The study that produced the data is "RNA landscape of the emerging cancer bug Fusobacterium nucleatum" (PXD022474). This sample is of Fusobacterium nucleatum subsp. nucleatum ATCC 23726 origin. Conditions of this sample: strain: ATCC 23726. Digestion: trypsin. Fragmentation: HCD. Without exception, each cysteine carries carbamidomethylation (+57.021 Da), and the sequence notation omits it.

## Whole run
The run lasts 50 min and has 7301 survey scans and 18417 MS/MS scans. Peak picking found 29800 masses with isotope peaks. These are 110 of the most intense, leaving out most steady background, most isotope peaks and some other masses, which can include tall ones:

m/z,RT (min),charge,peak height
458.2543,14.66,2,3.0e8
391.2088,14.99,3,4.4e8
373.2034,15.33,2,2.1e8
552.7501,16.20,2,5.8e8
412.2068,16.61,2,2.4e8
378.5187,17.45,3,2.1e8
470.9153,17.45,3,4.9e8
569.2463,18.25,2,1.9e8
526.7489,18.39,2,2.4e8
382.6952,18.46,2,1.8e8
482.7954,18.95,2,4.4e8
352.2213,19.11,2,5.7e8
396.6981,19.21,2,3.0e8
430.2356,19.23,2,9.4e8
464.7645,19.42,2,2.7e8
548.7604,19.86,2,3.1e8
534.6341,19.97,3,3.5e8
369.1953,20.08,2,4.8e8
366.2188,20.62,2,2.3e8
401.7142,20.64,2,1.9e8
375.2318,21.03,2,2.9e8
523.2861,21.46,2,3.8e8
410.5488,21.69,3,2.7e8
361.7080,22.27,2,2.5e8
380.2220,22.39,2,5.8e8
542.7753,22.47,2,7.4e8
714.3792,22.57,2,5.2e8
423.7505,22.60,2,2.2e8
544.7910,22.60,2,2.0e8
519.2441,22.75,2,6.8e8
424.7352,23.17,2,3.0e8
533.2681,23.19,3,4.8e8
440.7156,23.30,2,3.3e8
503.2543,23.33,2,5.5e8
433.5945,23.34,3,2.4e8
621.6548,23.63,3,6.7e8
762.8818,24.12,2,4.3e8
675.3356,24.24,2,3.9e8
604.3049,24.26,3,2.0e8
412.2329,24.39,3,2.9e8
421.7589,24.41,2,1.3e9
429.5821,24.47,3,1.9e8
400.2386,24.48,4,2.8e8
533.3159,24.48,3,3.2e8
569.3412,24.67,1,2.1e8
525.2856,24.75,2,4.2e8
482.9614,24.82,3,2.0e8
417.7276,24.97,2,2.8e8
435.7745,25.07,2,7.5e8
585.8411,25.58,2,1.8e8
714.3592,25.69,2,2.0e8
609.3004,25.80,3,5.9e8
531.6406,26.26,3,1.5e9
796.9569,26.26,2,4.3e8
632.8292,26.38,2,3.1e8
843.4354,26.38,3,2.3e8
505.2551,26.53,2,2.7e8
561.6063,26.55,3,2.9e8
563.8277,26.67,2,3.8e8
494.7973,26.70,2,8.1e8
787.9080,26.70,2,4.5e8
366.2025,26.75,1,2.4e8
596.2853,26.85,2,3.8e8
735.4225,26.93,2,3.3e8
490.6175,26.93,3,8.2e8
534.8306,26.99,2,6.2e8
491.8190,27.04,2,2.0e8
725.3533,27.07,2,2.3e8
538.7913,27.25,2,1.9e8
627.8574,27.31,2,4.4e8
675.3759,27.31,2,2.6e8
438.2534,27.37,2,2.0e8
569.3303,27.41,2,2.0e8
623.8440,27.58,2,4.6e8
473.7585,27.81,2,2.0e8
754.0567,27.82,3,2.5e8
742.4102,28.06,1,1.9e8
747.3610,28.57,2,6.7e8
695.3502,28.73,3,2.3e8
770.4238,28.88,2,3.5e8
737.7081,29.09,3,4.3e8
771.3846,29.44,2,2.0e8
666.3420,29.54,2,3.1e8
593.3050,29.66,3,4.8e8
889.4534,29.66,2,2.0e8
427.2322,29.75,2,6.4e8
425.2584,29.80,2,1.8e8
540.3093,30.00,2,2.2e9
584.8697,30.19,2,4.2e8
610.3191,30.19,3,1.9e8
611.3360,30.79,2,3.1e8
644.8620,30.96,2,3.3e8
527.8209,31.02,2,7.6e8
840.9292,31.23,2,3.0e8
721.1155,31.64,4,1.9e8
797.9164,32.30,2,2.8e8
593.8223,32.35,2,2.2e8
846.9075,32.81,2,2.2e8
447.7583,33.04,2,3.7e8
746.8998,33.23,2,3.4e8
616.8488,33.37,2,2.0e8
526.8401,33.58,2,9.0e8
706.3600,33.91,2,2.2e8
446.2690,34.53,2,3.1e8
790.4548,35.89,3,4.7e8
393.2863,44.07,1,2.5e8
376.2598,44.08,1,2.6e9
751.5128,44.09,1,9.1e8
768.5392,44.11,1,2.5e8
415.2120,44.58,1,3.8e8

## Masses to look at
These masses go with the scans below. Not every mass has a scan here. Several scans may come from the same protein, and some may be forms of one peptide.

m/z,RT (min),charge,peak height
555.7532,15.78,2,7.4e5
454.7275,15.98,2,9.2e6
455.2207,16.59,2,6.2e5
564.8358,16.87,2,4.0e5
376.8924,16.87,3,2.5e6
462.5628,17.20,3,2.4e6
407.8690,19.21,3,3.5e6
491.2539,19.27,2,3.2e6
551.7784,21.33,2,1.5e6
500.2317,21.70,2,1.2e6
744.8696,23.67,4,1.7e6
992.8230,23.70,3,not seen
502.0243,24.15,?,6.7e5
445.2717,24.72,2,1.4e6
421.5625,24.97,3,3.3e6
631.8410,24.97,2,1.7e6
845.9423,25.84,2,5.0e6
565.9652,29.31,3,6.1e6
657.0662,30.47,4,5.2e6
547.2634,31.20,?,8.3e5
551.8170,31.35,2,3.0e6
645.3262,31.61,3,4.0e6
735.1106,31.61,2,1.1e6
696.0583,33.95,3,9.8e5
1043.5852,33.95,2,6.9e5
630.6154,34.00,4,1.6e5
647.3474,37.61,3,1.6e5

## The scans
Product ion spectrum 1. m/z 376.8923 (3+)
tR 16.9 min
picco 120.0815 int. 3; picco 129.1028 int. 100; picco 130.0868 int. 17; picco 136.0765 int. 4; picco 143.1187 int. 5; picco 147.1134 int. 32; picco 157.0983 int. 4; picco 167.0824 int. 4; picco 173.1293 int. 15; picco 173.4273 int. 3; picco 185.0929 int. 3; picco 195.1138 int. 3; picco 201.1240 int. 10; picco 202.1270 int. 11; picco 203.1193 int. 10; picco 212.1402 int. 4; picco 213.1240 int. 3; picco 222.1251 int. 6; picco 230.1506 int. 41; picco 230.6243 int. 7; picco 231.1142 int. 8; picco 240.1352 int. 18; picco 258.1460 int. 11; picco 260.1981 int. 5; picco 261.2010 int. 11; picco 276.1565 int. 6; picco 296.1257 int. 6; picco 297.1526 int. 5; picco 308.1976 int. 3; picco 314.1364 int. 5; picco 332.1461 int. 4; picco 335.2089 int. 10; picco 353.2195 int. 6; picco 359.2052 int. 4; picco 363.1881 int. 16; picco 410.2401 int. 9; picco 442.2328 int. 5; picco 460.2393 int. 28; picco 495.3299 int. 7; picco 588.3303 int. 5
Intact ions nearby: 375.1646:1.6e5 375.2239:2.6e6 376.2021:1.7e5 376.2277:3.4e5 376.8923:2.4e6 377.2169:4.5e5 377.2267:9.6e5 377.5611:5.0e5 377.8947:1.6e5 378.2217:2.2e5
Identified fragments: 129.10 [y1-H2O]; 130.09 [y1-NH3]; 147.11 [y1]; 157.10 [PS-CO internal]; 167.08 [PS-H2O internal]; 185.09 [PS internal]; 230.15 [a2]; 230.62 [y4^2+]; 240.14 [b2-H2O]; 258.15 [b2]; 276.16 [y2]; 296.13 [PSE-H2O internal]; 314.14 [PSE internal]; 353.22 [b3-H2O]; 363.19 [y3]; 410.24 [b4-H2O]; 442.23 [y4-H2O]; 460.24 [y4]; 588.33 [y5]
Shortlist:
- EKLGIKPSEK 99%

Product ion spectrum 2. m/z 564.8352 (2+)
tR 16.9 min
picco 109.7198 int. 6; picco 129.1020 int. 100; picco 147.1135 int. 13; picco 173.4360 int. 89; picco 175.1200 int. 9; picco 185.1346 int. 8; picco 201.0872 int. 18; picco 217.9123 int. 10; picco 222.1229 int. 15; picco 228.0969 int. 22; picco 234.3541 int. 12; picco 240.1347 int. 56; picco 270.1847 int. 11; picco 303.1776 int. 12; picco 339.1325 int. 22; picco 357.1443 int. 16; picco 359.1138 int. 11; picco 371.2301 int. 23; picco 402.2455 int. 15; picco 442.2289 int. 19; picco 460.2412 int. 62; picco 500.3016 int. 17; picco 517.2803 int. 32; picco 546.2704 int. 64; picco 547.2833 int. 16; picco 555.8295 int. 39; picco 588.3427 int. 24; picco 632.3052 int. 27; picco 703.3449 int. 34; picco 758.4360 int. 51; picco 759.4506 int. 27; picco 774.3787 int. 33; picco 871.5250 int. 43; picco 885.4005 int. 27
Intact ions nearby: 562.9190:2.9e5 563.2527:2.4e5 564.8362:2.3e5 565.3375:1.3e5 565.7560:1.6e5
Same neutral mass as scan 1, in a different charge state and at about the same time. The peaks in common include scan 1's y1, y4 and y5.
Identified fragments: 129.10 [y1-H2O]; 147.11 [y1]; 240.13 [b2-H2O]; 371.23 [b3]; 442.23 [y4-H2O]; 460.24 [y4]; 555.83 [p-H2O^2+]; 588.34 [y5]; 758.44 [y7]; 871.53 [y8]
Shortlist:
- EKLGIKPSEK 99%

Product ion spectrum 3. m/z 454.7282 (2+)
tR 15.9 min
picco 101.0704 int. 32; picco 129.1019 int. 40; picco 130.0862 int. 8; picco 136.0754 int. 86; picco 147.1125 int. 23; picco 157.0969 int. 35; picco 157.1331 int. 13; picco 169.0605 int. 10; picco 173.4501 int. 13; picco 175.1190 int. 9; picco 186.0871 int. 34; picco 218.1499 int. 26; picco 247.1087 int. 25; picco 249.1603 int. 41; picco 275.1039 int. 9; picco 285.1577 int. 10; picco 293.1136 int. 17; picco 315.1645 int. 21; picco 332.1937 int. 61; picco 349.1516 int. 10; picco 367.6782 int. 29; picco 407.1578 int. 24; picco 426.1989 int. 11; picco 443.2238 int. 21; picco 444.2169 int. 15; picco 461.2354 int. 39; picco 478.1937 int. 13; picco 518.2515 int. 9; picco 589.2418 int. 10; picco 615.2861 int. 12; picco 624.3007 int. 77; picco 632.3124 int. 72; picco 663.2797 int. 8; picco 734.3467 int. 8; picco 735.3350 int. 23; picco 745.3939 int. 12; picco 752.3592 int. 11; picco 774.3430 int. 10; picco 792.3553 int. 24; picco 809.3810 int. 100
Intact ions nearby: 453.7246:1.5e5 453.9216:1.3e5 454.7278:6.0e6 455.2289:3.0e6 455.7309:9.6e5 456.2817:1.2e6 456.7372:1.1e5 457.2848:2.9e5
Identified fragments: 101.07 [imm. Q]; 129.10 [a2]; 130.09 [y1-NH3]; 136.08 [imm. Y]; 147.11 [y1]; 157.10 [b2]; 186.09 [GQ internal]; 218.15 [y2]; 275.10 [YE-H2O internal]; 285.16 [b3]; 293.11 [YE internal]; 315.16 [y3-NH3]; 332.19 [y3]; 349.15 [GQY internal]; 367.68 [y6-H2O^2+]; 407.16 [YEN internal]; 443.22 [y4-H2O]; 444.22 [y4-NH3]; 461.24 [y4]; 478.19 [GQYE internal]; 624.30 [y5]; 734.35 [y6-H2O]; 735.34 [y6-NH3]; 752.36 [y6]; 792.36 [y7-NH3]; 809.38 [y7]
Shortlist:
- VGQYENAK 99%

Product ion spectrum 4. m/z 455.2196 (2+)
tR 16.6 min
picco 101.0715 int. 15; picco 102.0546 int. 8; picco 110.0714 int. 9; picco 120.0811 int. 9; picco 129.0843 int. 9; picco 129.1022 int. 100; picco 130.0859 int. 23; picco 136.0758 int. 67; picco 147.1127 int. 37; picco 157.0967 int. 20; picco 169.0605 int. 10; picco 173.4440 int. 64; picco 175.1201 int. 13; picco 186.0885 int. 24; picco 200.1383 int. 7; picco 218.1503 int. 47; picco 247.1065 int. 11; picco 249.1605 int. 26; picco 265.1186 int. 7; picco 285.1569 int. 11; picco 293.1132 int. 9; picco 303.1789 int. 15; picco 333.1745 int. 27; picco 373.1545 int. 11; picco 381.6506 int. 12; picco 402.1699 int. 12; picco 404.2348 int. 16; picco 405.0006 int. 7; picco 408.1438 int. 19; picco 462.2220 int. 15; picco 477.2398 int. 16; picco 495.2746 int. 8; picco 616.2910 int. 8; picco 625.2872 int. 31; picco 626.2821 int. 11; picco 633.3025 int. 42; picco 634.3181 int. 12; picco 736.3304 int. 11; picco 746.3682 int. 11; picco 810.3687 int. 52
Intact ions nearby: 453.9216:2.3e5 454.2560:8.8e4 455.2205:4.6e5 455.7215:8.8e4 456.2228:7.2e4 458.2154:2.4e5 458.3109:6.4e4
Compared with scan 3, this peptide measures about 0.98 Da heavier. Shared peaks include that scan's b2, b3, y1 and y2. Shifted by that mass: scan 3's y3 to 333.17, y4 to 462.22, y5 to 625.29, y7 to 810.37.
Identified fragments: 101.07 [imm. Q]; 102.05 [imm. E]; 129.10 [a2]; 130.09 [y1-NH3]; 136.08 [imm. Y]; 147.11 [y1]; 157.10 [b2]; 186.09 [GQ internal]; 200.14 [y2-H2O]; 218.15 [y2]; 265.12 [YE-CO internal]; 285.16 [b3]; 293.11 [YE internal]; 333.17 [y3]; 408.14 [YEN[+0.9840] internal]; 462.22 [y4]; 625.29 [y5]; 810.37 [y7]
Shortlist:
- VGQYEN[+0.9840]AK 99%

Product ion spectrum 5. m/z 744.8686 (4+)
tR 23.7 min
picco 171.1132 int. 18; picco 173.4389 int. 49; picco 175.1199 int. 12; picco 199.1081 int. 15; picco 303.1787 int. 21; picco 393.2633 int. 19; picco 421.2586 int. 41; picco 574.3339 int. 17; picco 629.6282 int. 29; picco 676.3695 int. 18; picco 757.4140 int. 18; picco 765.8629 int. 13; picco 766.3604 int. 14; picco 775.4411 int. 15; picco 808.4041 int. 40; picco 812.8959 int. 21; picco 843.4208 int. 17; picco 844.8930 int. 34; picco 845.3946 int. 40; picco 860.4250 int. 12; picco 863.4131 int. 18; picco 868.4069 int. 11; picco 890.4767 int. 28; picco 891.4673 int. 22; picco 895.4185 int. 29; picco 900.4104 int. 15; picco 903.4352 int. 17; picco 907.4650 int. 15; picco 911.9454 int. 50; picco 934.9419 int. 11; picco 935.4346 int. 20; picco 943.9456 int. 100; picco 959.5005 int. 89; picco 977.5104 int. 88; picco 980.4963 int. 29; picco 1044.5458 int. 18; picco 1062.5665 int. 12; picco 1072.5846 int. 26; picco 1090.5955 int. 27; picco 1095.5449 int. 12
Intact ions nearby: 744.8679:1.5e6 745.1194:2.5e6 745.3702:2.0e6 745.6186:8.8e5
Identified fragments: 171.11 [IG internal]; 175.12 [y1]; 199.11 [PT internal]; 303.18 [y3]; 393.26 [a4]; 421.26 [b4]; 574.33 [y6]; 629.63 [y18^3+]; 765.86 [y14^2+]; 766.36 [y14^2+ iso1]; 775.44 [b8]; 808.40 [y8]; 812.90 [y16-CH4SO^2+]; 844.89 [y16^2+]; 845.39 [y16^2+ iso1]; 863.41 [y17-CH4SO^2+]; 890.48 [b9]; 895.42 [y17^2+]; 907.47 [y9]; 911.95 [y18-CH4SO^2+]; 934.94 [y18-H2O^2+]; 935.43 [y18-NH3^2+]; 943.95 [y18^2+]; 959.50 [b10-H2O]; 977.51 [b10]; 1044.55 [y10]; 1072.58 [b11-H2O]; 1090.60 [b11]
Shortlist:
- VLAHPASVDSIPTSANQEDHVSM[+15.9949]GTIGAR 99%

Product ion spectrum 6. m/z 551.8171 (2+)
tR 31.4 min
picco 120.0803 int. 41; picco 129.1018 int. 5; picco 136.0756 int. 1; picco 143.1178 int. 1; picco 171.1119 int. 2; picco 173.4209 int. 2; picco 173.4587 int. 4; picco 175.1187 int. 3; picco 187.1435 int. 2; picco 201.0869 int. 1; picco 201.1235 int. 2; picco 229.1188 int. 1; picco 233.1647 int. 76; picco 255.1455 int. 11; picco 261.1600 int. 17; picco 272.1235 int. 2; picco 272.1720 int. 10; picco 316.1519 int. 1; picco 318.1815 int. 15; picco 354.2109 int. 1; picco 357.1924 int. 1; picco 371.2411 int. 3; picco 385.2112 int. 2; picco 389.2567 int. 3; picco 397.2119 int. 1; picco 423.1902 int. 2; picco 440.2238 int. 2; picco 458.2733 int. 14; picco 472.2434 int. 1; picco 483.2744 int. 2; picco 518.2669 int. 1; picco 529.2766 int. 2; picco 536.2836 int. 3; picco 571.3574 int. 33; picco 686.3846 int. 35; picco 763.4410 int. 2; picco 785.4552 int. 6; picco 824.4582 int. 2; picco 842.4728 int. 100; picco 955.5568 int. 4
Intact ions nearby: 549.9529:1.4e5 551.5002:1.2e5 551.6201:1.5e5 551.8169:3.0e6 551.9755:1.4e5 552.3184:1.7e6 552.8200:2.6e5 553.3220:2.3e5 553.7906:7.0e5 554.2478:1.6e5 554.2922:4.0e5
Identified fragments: 120.08 [imm. F]; 143.12 [IG-CO internal]; 171.11 [IG internal]; 175.12 [y1]; 201.12 [IS internal]; 229.12 [DI internal]; 233.16 [a2]; 255.15 [y2-NH3]; 261.16 [b2]; 272.12 [GVD internal]; 272.17 [y2]; 316.15 [DIS internal]; 318.18 [b3]; 354.21 [y3-NH3]; 371.24 [y3]; 385.21 [IGVD internal]; 458.27 [y4]; 571.36 [y5]; 686.38 [y6]; 785.46 [y7]; 824.46 [y8-H2O]; 842.47 [y8]; 955.56 [y9]
Shortlist:
- FIGVDISVPR 99%

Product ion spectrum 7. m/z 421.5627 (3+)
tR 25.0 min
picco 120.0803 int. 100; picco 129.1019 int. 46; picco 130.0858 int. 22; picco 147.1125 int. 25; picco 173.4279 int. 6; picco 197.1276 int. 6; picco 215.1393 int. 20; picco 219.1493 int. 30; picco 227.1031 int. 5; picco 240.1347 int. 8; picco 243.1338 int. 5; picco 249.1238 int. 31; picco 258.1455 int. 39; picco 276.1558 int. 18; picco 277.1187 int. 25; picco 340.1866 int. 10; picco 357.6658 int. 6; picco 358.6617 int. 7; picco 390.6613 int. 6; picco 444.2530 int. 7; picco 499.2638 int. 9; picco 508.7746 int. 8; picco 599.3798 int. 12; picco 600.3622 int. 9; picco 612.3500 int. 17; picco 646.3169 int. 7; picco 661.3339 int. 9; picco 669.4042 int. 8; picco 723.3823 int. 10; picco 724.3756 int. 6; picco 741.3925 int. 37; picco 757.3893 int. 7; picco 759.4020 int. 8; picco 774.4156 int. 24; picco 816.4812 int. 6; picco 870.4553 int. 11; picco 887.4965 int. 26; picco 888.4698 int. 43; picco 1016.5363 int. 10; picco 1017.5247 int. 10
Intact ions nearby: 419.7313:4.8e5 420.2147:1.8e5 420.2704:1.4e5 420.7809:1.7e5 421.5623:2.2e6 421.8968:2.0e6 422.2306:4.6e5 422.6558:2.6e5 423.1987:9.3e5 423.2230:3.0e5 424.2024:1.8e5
Identified fragments: 120.08 [imm. F]; 129.10 [y1-H2O]; 130.09 [y1-NH3]; 147.11 [y1]; 215.14 [EI-CO internal]; 219.15 [a2]; 243.13 [EI internal]; 249.12 [FE-CO internal]; 258.15 [y2-H2O]; 276.16 [y2]; 277.12 [FE internal]; 444.25 [y7^2+]; 499.26 [IRND internal]; 508.77 [y8^2+]; 661.33 [y5]; 757.39 [y6-NH3]; 774.42 [y6]; 887.50 [y7]; 1016.54 [y8]
Shortlist:
- VFEIIRNDEK 99%

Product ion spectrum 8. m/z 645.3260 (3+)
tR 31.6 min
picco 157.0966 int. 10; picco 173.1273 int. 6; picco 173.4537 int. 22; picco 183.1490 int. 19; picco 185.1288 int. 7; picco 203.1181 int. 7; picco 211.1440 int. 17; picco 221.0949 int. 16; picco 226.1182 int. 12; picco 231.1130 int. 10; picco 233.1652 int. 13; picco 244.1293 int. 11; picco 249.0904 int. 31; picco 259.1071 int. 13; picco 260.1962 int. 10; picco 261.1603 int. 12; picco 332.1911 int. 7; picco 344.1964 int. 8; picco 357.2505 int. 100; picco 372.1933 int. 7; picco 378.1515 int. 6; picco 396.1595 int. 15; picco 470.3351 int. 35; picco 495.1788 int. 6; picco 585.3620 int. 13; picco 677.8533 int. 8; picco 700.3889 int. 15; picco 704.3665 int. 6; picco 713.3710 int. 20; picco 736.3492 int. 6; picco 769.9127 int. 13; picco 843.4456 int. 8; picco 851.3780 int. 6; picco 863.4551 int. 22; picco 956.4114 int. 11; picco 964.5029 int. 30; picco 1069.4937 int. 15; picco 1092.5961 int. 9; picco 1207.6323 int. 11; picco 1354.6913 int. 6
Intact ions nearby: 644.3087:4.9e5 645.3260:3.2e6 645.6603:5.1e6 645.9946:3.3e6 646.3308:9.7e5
Identified fragments: 183.15 [IP-CO internal]; 185.13 [LA internal]; 211.14 [IP internal]; 221.09 [a2]; 233.17 [FL-CO internal]; 244.13 [DK internal]; 249.09 [b2]; 260.20 [y2]; 261.16 [FL internal]; 357.25 [y3]; 378.15 [b3-H2O]; 396.16 [b3]; 470.34 [y4]; 585.36 [y5]; 677.85 [y11^2+]; 700.39 [y6]; 704.37 [y12-H2O^2+]; 713.37 [y12^2+]; 769.91 [y13^2+]; 843.45 [y14^2+]; 863.46 [y7]; 964.50 [y8]; 1092.60 [y9]; 1207.63 [y10]; 1354.69 [y11]
Shortlist:
- M[+15.9949]TFLAFDKTYDDIPIK 99%

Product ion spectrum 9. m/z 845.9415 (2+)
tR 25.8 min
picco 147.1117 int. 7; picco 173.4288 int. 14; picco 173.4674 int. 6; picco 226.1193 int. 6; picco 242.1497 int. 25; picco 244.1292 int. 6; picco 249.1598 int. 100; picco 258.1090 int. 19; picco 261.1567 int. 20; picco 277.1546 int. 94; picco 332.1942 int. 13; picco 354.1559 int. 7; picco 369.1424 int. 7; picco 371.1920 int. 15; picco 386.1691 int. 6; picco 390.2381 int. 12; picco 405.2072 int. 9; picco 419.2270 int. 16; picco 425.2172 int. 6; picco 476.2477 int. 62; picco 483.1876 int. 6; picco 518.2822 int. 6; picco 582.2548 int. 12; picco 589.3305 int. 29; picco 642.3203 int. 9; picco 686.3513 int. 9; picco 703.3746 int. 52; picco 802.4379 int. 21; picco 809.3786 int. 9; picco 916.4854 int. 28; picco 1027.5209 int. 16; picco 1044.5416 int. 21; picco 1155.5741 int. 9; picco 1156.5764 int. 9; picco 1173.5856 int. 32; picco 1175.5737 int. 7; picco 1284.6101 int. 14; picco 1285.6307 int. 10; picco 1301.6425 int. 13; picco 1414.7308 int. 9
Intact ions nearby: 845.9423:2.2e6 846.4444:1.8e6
Identified fragments: 147.11 [y1]; 242.15 [LQ internal]; 244.13 [y2-NH3]; 249.16 [a2]; 258.11 [QE internal]; 261.16 [y2]; 277.15 [b2]; 332.19 [y3]; 371.19 [LQE internal]; 386.17 [QEQ internal]; 390.24 [b3]; 419.23 [y4]; 476.25 [y5]; 589.33 [y6]; 642.32 [y12-H2O^2+]; 686.35 [y7-NH3]; 703.37 [y7]; 802.44 [y8]; 916.49 [y9]; 1027.52 [y10-NH3]; 1044.54 [y10]; 1155.57 [y11-H2O]; 1156.58 [y11-H2O iso1]; 1173.59 [y11]; 1284.61 [y12-NH3]; 1301.64 [y12]; 1414.73 [y13]
Shortlist:
- IYLQEQNVNIGSANK 99%

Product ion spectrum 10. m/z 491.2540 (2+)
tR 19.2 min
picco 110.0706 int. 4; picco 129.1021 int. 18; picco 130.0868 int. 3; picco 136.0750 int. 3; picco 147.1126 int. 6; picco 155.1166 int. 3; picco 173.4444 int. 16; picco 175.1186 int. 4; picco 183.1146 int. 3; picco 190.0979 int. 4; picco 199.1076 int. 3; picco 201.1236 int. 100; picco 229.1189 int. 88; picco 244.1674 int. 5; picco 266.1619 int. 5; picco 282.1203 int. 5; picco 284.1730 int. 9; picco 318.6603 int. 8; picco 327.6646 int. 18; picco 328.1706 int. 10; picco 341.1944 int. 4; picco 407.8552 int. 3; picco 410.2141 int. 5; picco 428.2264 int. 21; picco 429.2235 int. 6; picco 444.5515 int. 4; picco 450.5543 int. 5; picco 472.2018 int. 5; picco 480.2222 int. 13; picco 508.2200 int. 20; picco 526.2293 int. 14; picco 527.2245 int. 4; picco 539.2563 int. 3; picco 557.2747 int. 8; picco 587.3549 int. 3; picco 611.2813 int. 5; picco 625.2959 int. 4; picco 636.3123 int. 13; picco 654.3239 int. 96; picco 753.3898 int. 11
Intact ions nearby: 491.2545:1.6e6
Identified fragments: 110.07 [imm. H]; 129.10 [y1-H2O]; 130.09 [y1-NH3]; 147.11 [y1]; 201.12 [a2]; 229.12 [b2]; 266.16 [y2-H2O]; 282.12 [SGH internal]; 284.17 [y2]; 318.66 [y6-H2O^2+]; 327.66 [y6^2+]; 341.19 [y3]; 410.21 [y4-H2O]; 428.23 [y4]; 508.22 [PESGH internal]; 539.26 [y5-H2O]; 557.27 [y5]; 636.31 [y6-H2O]; 654.32 [y6]; 753.39 [y7]
Shortlist:
- DLVPESGHK 99%

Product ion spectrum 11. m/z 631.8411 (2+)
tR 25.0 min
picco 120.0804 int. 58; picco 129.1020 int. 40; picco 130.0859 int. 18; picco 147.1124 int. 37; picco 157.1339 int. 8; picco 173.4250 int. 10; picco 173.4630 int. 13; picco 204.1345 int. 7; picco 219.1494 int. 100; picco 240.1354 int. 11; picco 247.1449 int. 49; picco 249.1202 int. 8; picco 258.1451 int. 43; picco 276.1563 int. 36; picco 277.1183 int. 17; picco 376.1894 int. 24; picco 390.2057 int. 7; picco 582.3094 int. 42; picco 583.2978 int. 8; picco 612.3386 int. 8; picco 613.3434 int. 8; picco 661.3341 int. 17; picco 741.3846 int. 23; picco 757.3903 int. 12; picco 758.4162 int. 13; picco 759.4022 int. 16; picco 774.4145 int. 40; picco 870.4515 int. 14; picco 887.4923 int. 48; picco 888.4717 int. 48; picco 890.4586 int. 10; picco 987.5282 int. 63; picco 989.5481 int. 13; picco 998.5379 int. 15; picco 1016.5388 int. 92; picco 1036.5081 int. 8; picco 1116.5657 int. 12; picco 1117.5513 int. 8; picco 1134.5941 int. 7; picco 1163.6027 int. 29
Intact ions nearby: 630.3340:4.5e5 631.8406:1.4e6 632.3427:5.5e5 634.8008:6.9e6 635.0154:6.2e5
The same neutral mass as scan 7, at another charge and at about the same time. Recurring here: that scan's y1, y2, y5, y6, y7 and y8.
Identified fragments: 120.08 [imm. F]; 129.10 [y1-H2O]; 130.09 [y1-NH3]; 147.11 [y1]; 219.15 [a2]; 247.14 [b2]; 258.15 [y2-H2O]; 276.16 [y2]; 277.12 [FE internal]; 376.19 [b3]; 390.21 [FEI internal]; 582.31 [y9^2+]; 661.33 [y5]; 757.39 [y6-NH3]; 774.41 [y6]; 870.45 [y7-NH3]; 887.49 [y7]; 987.53 [b8]; 998.54 [y8-H2O]; 1016.54 [y8]; 1116.57 [b9]; 1163.60 [y9]
Shortlist:
- VFEIIRNDEK 99%

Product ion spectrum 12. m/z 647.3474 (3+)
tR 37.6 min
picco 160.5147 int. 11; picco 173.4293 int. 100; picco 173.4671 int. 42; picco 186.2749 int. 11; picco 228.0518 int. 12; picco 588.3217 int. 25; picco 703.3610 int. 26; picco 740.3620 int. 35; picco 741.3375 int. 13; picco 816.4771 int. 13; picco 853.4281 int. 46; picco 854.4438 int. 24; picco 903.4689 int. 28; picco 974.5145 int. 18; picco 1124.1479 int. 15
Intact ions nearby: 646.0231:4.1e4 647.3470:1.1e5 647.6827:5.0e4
Identified fragments: 588.32 [y4]; 703.36 [y5]; 740.36 [b7]; 853.43 [b8]; 903.47 [y7]; 974.51 [y8]
Shortlist:
- KPNAAEEIIASLDIWRN 90%

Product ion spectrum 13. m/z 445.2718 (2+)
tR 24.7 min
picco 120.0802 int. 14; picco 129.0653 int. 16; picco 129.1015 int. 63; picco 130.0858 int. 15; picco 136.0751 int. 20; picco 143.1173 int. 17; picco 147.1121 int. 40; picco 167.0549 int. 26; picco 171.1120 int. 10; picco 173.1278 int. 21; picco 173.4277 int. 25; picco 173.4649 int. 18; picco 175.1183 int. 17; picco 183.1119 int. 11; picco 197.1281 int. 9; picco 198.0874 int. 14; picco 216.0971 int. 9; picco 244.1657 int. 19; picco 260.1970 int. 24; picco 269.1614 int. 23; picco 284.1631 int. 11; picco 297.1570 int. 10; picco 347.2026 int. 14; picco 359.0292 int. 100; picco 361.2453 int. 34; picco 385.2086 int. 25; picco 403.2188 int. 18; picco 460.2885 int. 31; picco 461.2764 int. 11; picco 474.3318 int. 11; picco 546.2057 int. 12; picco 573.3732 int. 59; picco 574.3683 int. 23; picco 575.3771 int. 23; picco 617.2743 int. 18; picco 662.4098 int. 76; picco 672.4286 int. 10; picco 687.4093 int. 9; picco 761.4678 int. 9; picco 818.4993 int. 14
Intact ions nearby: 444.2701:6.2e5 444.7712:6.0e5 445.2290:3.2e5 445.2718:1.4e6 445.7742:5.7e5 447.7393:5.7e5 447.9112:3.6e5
Identified fragments: 129.07 [b2]; 129.10 [y1-H2O]; 130.09 [y1-NH3]; 147.11 [y1]; 260.20 [y2]; 297.16 [b4-H2O]; 361.25 [y3]; 403.22 [STIT internal]; 474.33 [y4]; 575.38 [y5]; 662.41 [y6]; 818.50 [y8]
Shortlist:
- AGVSTITLK 99%

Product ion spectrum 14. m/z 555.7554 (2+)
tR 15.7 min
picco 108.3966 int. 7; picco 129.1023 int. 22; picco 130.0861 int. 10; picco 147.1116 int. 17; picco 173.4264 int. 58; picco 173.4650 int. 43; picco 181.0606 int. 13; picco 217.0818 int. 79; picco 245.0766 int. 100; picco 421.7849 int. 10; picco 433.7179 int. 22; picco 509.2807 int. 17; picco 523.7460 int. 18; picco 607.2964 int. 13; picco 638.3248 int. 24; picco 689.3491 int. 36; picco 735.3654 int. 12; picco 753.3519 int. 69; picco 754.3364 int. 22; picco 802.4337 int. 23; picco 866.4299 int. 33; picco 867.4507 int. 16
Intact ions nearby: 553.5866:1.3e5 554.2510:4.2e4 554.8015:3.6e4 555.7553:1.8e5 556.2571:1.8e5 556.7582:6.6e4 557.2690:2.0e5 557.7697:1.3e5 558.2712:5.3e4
Identified fragments: 129.10 [y1-H2O]; 130.09 [y1-NH3]; 147.11 [y1]; 217.08 [a2]; 245.08 [b2]; 433.72 [y7^2+]; 509.28 [y4]; 638.32 [y5]; 689.35 [y6-CH4SO]; 753.35 [y6]; 802.43 [y7-CH4SO]; 866.43 [y7]
Shortlist:
- DELDESM[+15.9949]KK 85%
- none of these 15%

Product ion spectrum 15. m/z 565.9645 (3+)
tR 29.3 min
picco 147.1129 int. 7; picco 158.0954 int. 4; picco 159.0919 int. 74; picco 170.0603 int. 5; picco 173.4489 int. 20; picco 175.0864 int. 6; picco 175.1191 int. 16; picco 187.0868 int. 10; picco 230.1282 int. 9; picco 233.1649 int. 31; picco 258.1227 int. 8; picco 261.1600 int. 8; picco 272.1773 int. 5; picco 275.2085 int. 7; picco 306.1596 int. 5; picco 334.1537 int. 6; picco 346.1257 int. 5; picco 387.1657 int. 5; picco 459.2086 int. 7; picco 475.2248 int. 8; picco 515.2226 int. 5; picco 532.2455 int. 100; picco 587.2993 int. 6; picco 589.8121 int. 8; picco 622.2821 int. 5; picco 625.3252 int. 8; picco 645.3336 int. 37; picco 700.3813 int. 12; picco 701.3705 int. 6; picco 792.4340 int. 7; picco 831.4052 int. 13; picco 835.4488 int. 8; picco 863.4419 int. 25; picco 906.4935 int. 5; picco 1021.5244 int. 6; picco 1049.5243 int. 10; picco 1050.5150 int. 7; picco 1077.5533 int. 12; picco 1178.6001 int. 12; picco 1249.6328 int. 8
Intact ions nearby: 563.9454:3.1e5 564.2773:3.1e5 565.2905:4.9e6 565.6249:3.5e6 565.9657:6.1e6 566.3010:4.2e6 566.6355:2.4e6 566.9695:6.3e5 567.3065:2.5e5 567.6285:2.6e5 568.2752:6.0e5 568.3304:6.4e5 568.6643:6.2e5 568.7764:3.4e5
Identified fragments: 147.11 [y1]; 159.09 [imm. W]; 233.16 [a2]; 261.16 [b2]; 275.21 [y2]; 589.81 [y10^2+]; 625.33 [y11^2+]; 906.49 [y7]; 1077.55 [y9]; 1178.60 [y10]; 1249.63 [y11]
Shortlist:
- IFWATGNNFEQLKK 98%
Probably co-isolated: KITEDLYWIGANDR/3 at m/z 565.29, with 175.12 [y1]; 475.22 [y4]; 532.25 [y5]; 587.30 [b5]; 700.38 [b6]; 831.41 [y7]; 863.44 [b7]; 1049.52 [b8]

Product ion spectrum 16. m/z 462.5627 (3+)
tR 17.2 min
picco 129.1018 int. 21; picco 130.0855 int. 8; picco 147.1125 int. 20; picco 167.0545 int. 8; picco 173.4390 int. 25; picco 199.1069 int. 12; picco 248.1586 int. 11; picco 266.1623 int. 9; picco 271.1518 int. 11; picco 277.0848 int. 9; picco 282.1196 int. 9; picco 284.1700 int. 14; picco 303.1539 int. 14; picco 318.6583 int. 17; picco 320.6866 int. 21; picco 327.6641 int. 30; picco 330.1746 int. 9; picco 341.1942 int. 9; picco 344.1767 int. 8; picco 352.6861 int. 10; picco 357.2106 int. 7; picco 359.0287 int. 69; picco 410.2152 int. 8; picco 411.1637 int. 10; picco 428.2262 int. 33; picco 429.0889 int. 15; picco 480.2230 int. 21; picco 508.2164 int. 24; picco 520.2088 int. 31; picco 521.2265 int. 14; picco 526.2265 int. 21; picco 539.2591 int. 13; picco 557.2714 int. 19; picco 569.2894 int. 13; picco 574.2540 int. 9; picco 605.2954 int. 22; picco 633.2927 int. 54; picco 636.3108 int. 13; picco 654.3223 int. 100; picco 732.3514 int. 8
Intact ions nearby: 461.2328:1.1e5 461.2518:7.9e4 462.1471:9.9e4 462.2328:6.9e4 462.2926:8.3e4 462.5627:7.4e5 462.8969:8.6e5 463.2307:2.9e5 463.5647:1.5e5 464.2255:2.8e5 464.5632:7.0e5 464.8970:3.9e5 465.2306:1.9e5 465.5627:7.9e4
Compared with scan 10, this peptide measures about 404.17 Da heavier. Shared peaks include scan 10's y1, y2, y3, y4, y5, y6 and y6^2+. Moved by the same mass: scan 10's b2 to 633.29 (b5 here).
Identified fragments: 129.10 [y1-H2O]; 130.09 [y1-NH3]; 147.11 [y1]; 266.16 [y2-H2O]; 277.08 [b2]; 282.12 [SGH internal]; 284.17 [y2]; 318.66 [y6-H2O^2+]; 327.66 [y6^2+]; 341.19 [y3]; 410.22 [y4-H2O]; 411.16 [ESGH internal]; 428.23 [y4]; 508.22 [PESGH internal]; 520.21 [b4]; 539.26 [y5-H2O]; 557.27 [y5]; 605.30 [a5]; 633.29 [b5]; 636.31 [y6-H2O]; 654.32 [y6]
Shortlist:
- M[+15.9949]EKDLVPESGHK 99%

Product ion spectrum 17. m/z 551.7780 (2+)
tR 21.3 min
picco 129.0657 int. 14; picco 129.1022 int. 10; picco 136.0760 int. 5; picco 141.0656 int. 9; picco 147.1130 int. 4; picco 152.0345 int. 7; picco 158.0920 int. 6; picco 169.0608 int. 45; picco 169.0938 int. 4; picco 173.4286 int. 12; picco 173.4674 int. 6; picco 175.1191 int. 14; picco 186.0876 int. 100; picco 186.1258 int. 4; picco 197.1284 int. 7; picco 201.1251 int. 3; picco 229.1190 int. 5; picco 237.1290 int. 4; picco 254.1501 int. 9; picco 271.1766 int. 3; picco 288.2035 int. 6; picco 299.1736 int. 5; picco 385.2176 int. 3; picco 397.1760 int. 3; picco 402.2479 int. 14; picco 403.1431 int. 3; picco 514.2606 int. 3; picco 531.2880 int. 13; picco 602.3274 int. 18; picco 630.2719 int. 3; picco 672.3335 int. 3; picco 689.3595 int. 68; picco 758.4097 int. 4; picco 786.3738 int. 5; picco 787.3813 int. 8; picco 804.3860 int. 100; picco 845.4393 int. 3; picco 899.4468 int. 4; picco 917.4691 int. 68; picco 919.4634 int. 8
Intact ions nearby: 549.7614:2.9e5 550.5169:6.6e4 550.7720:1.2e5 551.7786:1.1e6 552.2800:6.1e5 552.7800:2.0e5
Identified fragments: 158.09 [a2]; 169.06 [b2-NH3]; 175.12 [y1]; 186.09 [b2]; 201.13 [ID-CO internal]; 229.12 [ID internal]; 271.18 [a3]; 288.20 [y2]; 299.17 [b3]; 385.22 [y3-NH3]; 397.18 [b4-NH3]; 402.25 [y3]; 514.26 [y4-NH3]; 531.29 [y4]; 602.33 [y5]; 672.33 [y6-NH3]; 689.36 [y6]; 786.37 [y7-H2O]; 804.39 [y7]; 917.47 [y8]
Shortlist:
- GQIDSAENLR 99%

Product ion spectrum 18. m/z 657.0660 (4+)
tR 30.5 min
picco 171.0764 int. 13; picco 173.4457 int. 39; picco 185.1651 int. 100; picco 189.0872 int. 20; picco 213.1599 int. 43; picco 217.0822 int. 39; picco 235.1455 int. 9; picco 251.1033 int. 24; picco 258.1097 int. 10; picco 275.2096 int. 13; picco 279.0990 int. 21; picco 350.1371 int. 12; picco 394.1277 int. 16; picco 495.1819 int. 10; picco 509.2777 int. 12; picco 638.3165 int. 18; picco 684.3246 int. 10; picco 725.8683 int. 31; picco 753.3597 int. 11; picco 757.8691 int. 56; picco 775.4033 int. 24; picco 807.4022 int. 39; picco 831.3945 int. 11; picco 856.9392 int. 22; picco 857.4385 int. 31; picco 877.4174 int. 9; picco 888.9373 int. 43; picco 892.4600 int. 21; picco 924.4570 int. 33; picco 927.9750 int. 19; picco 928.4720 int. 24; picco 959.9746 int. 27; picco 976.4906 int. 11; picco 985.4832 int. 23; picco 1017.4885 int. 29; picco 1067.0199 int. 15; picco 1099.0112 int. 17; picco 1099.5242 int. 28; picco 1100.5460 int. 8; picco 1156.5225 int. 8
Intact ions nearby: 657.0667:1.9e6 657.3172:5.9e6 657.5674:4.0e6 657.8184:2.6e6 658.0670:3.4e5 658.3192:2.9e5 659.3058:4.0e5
Relative to scan 14, this peptide measures about 1514.74 Da heavier. Shared peaks include scan 14's y4, y5 and y6.
Identified fragments: 185.17 [a2]; 189.09 [TD-CO internal]; 213.16 [b2]; 217.08 [TD internal]; 251.10 [DY-CO internal]; 258.11 [DAA internal]; 275.21 [y2]; 279.10 [DY internal]; 350.14 [YDA internal]; 394.13 [DYD internal]; 509.28 [y4]; 638.32 [y5]; 684.32 [y11^2+]; 725.87 [y12-CH4SO^2+]; 753.36 [y6]; 757.87 [y12^2+]; 775.40 [y13-CH4SO^2+]; 807.40 [y13^2+]; 831.39 [b8-H2O]; 856.94 [y14-CH4SO^2+]; 857.44 [y14-CH4SO^2+ iso1]; 888.94 [y14^2+]; 924.46 [y15^2+]; 927.98 [y16-CH4SO^2+]; 928.47 [y16-CH4SO^2+ iso1]; 959.97 [y16^2+]; 985.48 [b17-H2O^2+]; 1017.49 [y17^2+]; 1067.02 [y18-CH4SO^2+]; 1099.01 [y18^2+]; 1156.52 [y19^2+]
Shortlist:
- VLTDYDAAYVFTRDELDESM[+15.9949]KK 99%

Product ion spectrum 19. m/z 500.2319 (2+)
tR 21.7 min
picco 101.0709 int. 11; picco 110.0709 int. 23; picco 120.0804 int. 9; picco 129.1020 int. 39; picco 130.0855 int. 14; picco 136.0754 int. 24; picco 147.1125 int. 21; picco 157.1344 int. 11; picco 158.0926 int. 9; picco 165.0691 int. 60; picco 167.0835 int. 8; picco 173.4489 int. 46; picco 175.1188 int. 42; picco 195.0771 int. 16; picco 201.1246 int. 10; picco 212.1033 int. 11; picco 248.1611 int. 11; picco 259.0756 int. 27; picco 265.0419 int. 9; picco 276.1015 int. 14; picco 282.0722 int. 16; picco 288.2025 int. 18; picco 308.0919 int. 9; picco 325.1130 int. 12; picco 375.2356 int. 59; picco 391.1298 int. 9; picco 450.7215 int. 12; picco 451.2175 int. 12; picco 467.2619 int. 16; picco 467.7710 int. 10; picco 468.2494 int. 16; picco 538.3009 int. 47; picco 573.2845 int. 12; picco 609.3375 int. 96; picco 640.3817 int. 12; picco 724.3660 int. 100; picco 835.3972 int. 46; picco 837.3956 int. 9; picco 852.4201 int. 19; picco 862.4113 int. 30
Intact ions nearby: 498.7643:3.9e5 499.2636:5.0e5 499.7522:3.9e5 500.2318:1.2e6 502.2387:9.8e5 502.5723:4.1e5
Identified fragments: 101.07 [imm. Q]; 136.08 [imm. Y]; 158.09 [y1-NH3]; 175.12 [y1]; 201.12 [SL internal]; 212.10 [b2-CH4SO]; 259.08 [b2-NH3]; 276.10 [b2]; 288.20 [y2]; 375.24 [y3]; 391.13 [b3]; 538.30 [y4]; 609.34 [y5]; 724.37 [y6]; 835.40 [y7-NH3]; 852.42 [y7]
Shortlist:
- M[+15.9949]QDAYSLR 99%

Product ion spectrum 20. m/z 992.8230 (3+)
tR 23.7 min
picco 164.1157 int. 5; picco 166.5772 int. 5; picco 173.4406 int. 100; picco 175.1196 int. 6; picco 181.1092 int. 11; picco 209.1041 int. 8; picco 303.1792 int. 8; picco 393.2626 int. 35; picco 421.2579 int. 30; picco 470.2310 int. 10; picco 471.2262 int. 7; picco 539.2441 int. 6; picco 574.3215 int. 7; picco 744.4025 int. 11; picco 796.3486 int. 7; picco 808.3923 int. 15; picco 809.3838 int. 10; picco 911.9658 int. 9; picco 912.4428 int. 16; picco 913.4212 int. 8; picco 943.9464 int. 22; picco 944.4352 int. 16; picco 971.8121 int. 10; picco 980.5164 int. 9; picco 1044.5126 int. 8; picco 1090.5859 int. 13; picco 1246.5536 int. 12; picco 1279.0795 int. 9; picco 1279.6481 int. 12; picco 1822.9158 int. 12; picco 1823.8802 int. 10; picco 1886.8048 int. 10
The same neutral mass as scan 5, at another charge and at about the same time. Shared peaks include scan 5's b4, b11, y1, y3, y6, y8 and y18^2+.
Identified fragments: 175.12 [y1]; 303.18 [y3]; 393.26 [a4]; 421.26 [b4]; 574.32 [y6]; 744.40 [y8-CH4SO]; 808.39 [y8]; 943.95 [y18^2+]; 1044.51 [y10]; 1090.59 [b11]
Shortlist:
- VLAHPASVDSIPTSANQEDHVSM[+15.9949]GTIGAR 90%

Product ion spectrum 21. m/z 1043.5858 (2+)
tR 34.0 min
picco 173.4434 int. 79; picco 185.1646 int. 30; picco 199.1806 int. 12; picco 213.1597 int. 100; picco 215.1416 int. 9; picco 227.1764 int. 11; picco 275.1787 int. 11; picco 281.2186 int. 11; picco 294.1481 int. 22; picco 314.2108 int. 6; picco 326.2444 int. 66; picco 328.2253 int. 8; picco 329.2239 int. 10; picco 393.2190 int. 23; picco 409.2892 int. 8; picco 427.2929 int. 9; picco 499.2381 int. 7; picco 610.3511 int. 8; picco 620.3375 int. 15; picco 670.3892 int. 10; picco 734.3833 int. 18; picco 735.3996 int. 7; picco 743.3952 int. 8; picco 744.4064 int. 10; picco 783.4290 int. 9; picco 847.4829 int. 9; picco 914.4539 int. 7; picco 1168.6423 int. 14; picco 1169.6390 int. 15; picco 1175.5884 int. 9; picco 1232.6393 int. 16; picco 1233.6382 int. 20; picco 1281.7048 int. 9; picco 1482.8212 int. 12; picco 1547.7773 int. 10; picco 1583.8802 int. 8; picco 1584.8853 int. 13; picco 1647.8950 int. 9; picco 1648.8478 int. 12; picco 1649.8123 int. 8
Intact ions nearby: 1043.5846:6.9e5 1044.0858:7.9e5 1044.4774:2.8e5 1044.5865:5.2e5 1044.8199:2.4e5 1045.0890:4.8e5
Identified fragments: 185.16 [a2]; 199.18 [LL-CO internal]; 213.16 [b2]; 227.18 [LL internal]; 294.15 [y2]; 326.24 [b3]; 328.23 [LIT internal]; 393.22 [y3]; 620.34 [y5]; 670.39 [y6-CH4SO]; 734.38 [y6]; 847.48 [y7]; 1175.59 [y10]; 1232.64 [y11]; 1233.64 [y11 iso1]
Shortlist:
- VLLITGGSLGAQEINNIVM[+15.9949]K 90%

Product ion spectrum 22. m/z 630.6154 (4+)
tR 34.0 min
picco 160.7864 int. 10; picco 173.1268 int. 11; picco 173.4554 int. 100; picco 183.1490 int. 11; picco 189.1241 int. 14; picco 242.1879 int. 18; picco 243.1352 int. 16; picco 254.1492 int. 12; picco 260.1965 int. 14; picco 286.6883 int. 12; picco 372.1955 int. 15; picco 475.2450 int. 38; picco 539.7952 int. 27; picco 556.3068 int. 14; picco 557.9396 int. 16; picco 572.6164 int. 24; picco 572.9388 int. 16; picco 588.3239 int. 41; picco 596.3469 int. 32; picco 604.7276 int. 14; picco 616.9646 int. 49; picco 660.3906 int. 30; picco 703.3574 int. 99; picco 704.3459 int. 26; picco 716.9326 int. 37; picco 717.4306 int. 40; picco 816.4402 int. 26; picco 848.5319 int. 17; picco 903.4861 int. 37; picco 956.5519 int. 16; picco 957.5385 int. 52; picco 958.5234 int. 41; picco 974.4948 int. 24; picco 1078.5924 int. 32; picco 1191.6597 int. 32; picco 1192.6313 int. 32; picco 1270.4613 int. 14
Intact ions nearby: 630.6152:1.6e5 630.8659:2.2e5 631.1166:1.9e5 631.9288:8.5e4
Relative to scan 12, the neutral mass is about 579.41 Da heavier. Shared peaks include that scan's y4, y5, y7 and y8.
Identified fragments: 242.19 [b2]; 475.25 [y3]; 588.32 [y4]; 660.39 [b12^2+]; 703.36 [y5]; 716.93 [b13^2+]; 717.43 [b13^2+ iso1]; 816.44 [y6]; 903.49 [y7]; 974.49 [y8]
Shortlist:
- LKPLKKPNAAEEIIASLDIWRN 90%

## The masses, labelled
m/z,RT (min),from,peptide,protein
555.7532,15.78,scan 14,DELDESM[+15.9949]KK,a variant or close relative of murG
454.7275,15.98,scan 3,VGQYENAK,murG
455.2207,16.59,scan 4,VGQYEN[+0.9840]AK,murG
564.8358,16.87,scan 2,EKLGIKPSEK,murG
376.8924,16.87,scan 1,EKLGIKPSEK,murG
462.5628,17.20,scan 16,M[+15.9949]EKDLVPESGHK,murG
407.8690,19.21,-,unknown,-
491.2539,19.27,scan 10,DLVPESGHK,murG
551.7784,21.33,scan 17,GQIDSAENLR,a variant or close relative of hutH2
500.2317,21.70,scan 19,M[+15.9949]QDAYSLR,hutH2
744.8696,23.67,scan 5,VLAHPASVDSIPTSANQEDHVSM[+15.9949]GTIGAR,hutH2
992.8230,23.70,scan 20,VLAHPASVDSIPTSANQEDHVSM[+15.9949]GTIGAR,hutH2
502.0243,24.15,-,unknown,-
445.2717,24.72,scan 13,AGVSTITLK,hutH2
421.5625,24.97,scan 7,VFEIIRNDEK,murG
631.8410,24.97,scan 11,VFEIIRNDEK,murG
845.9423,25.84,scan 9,IYLQEQNVNIGSANK,murG
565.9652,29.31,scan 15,IFWATGNNFEQLKK,murG
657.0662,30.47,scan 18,VLTDYDAAYVFTRDELDESM[+15.9949]KK,a variant or close relative of murG
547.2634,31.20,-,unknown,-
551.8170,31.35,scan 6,FIGVDISVPR,murG
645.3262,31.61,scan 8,M[+15.9949]TFLAFDKTYDDIPIK,murG
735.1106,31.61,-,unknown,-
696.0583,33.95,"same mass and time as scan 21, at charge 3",VLLITGGSLGAQEINNIVM[+15.9949]K,murG
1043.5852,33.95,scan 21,VLLITGGSLGAQEINNIVM[+15.9949]K,murG
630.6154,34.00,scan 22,LKPLKKPNAAEEIIASLDIWRN,murG
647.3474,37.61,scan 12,KPNAAEEIIASLDIWRN,murG

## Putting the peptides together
- Scans 1, 2, 3, 4, 6, 7, 8, 9, 10, 11, 12, 14, 15, 16, 18, 21 and 22: 14 peptides of UDP-N-acetylglucosamine--N-acetylmuramyl-(pentapeptide) pyrophosphoryl-undecaprenol N-acetylglucosamine transferase (murG, Q8R5N5) or of its close relatives.
- Scans 5, 13, 17, 19 and 20: 4 peptides of Histidine ammonia-lyase 2 (hutH2, Q8RDU4) or of its close relatives.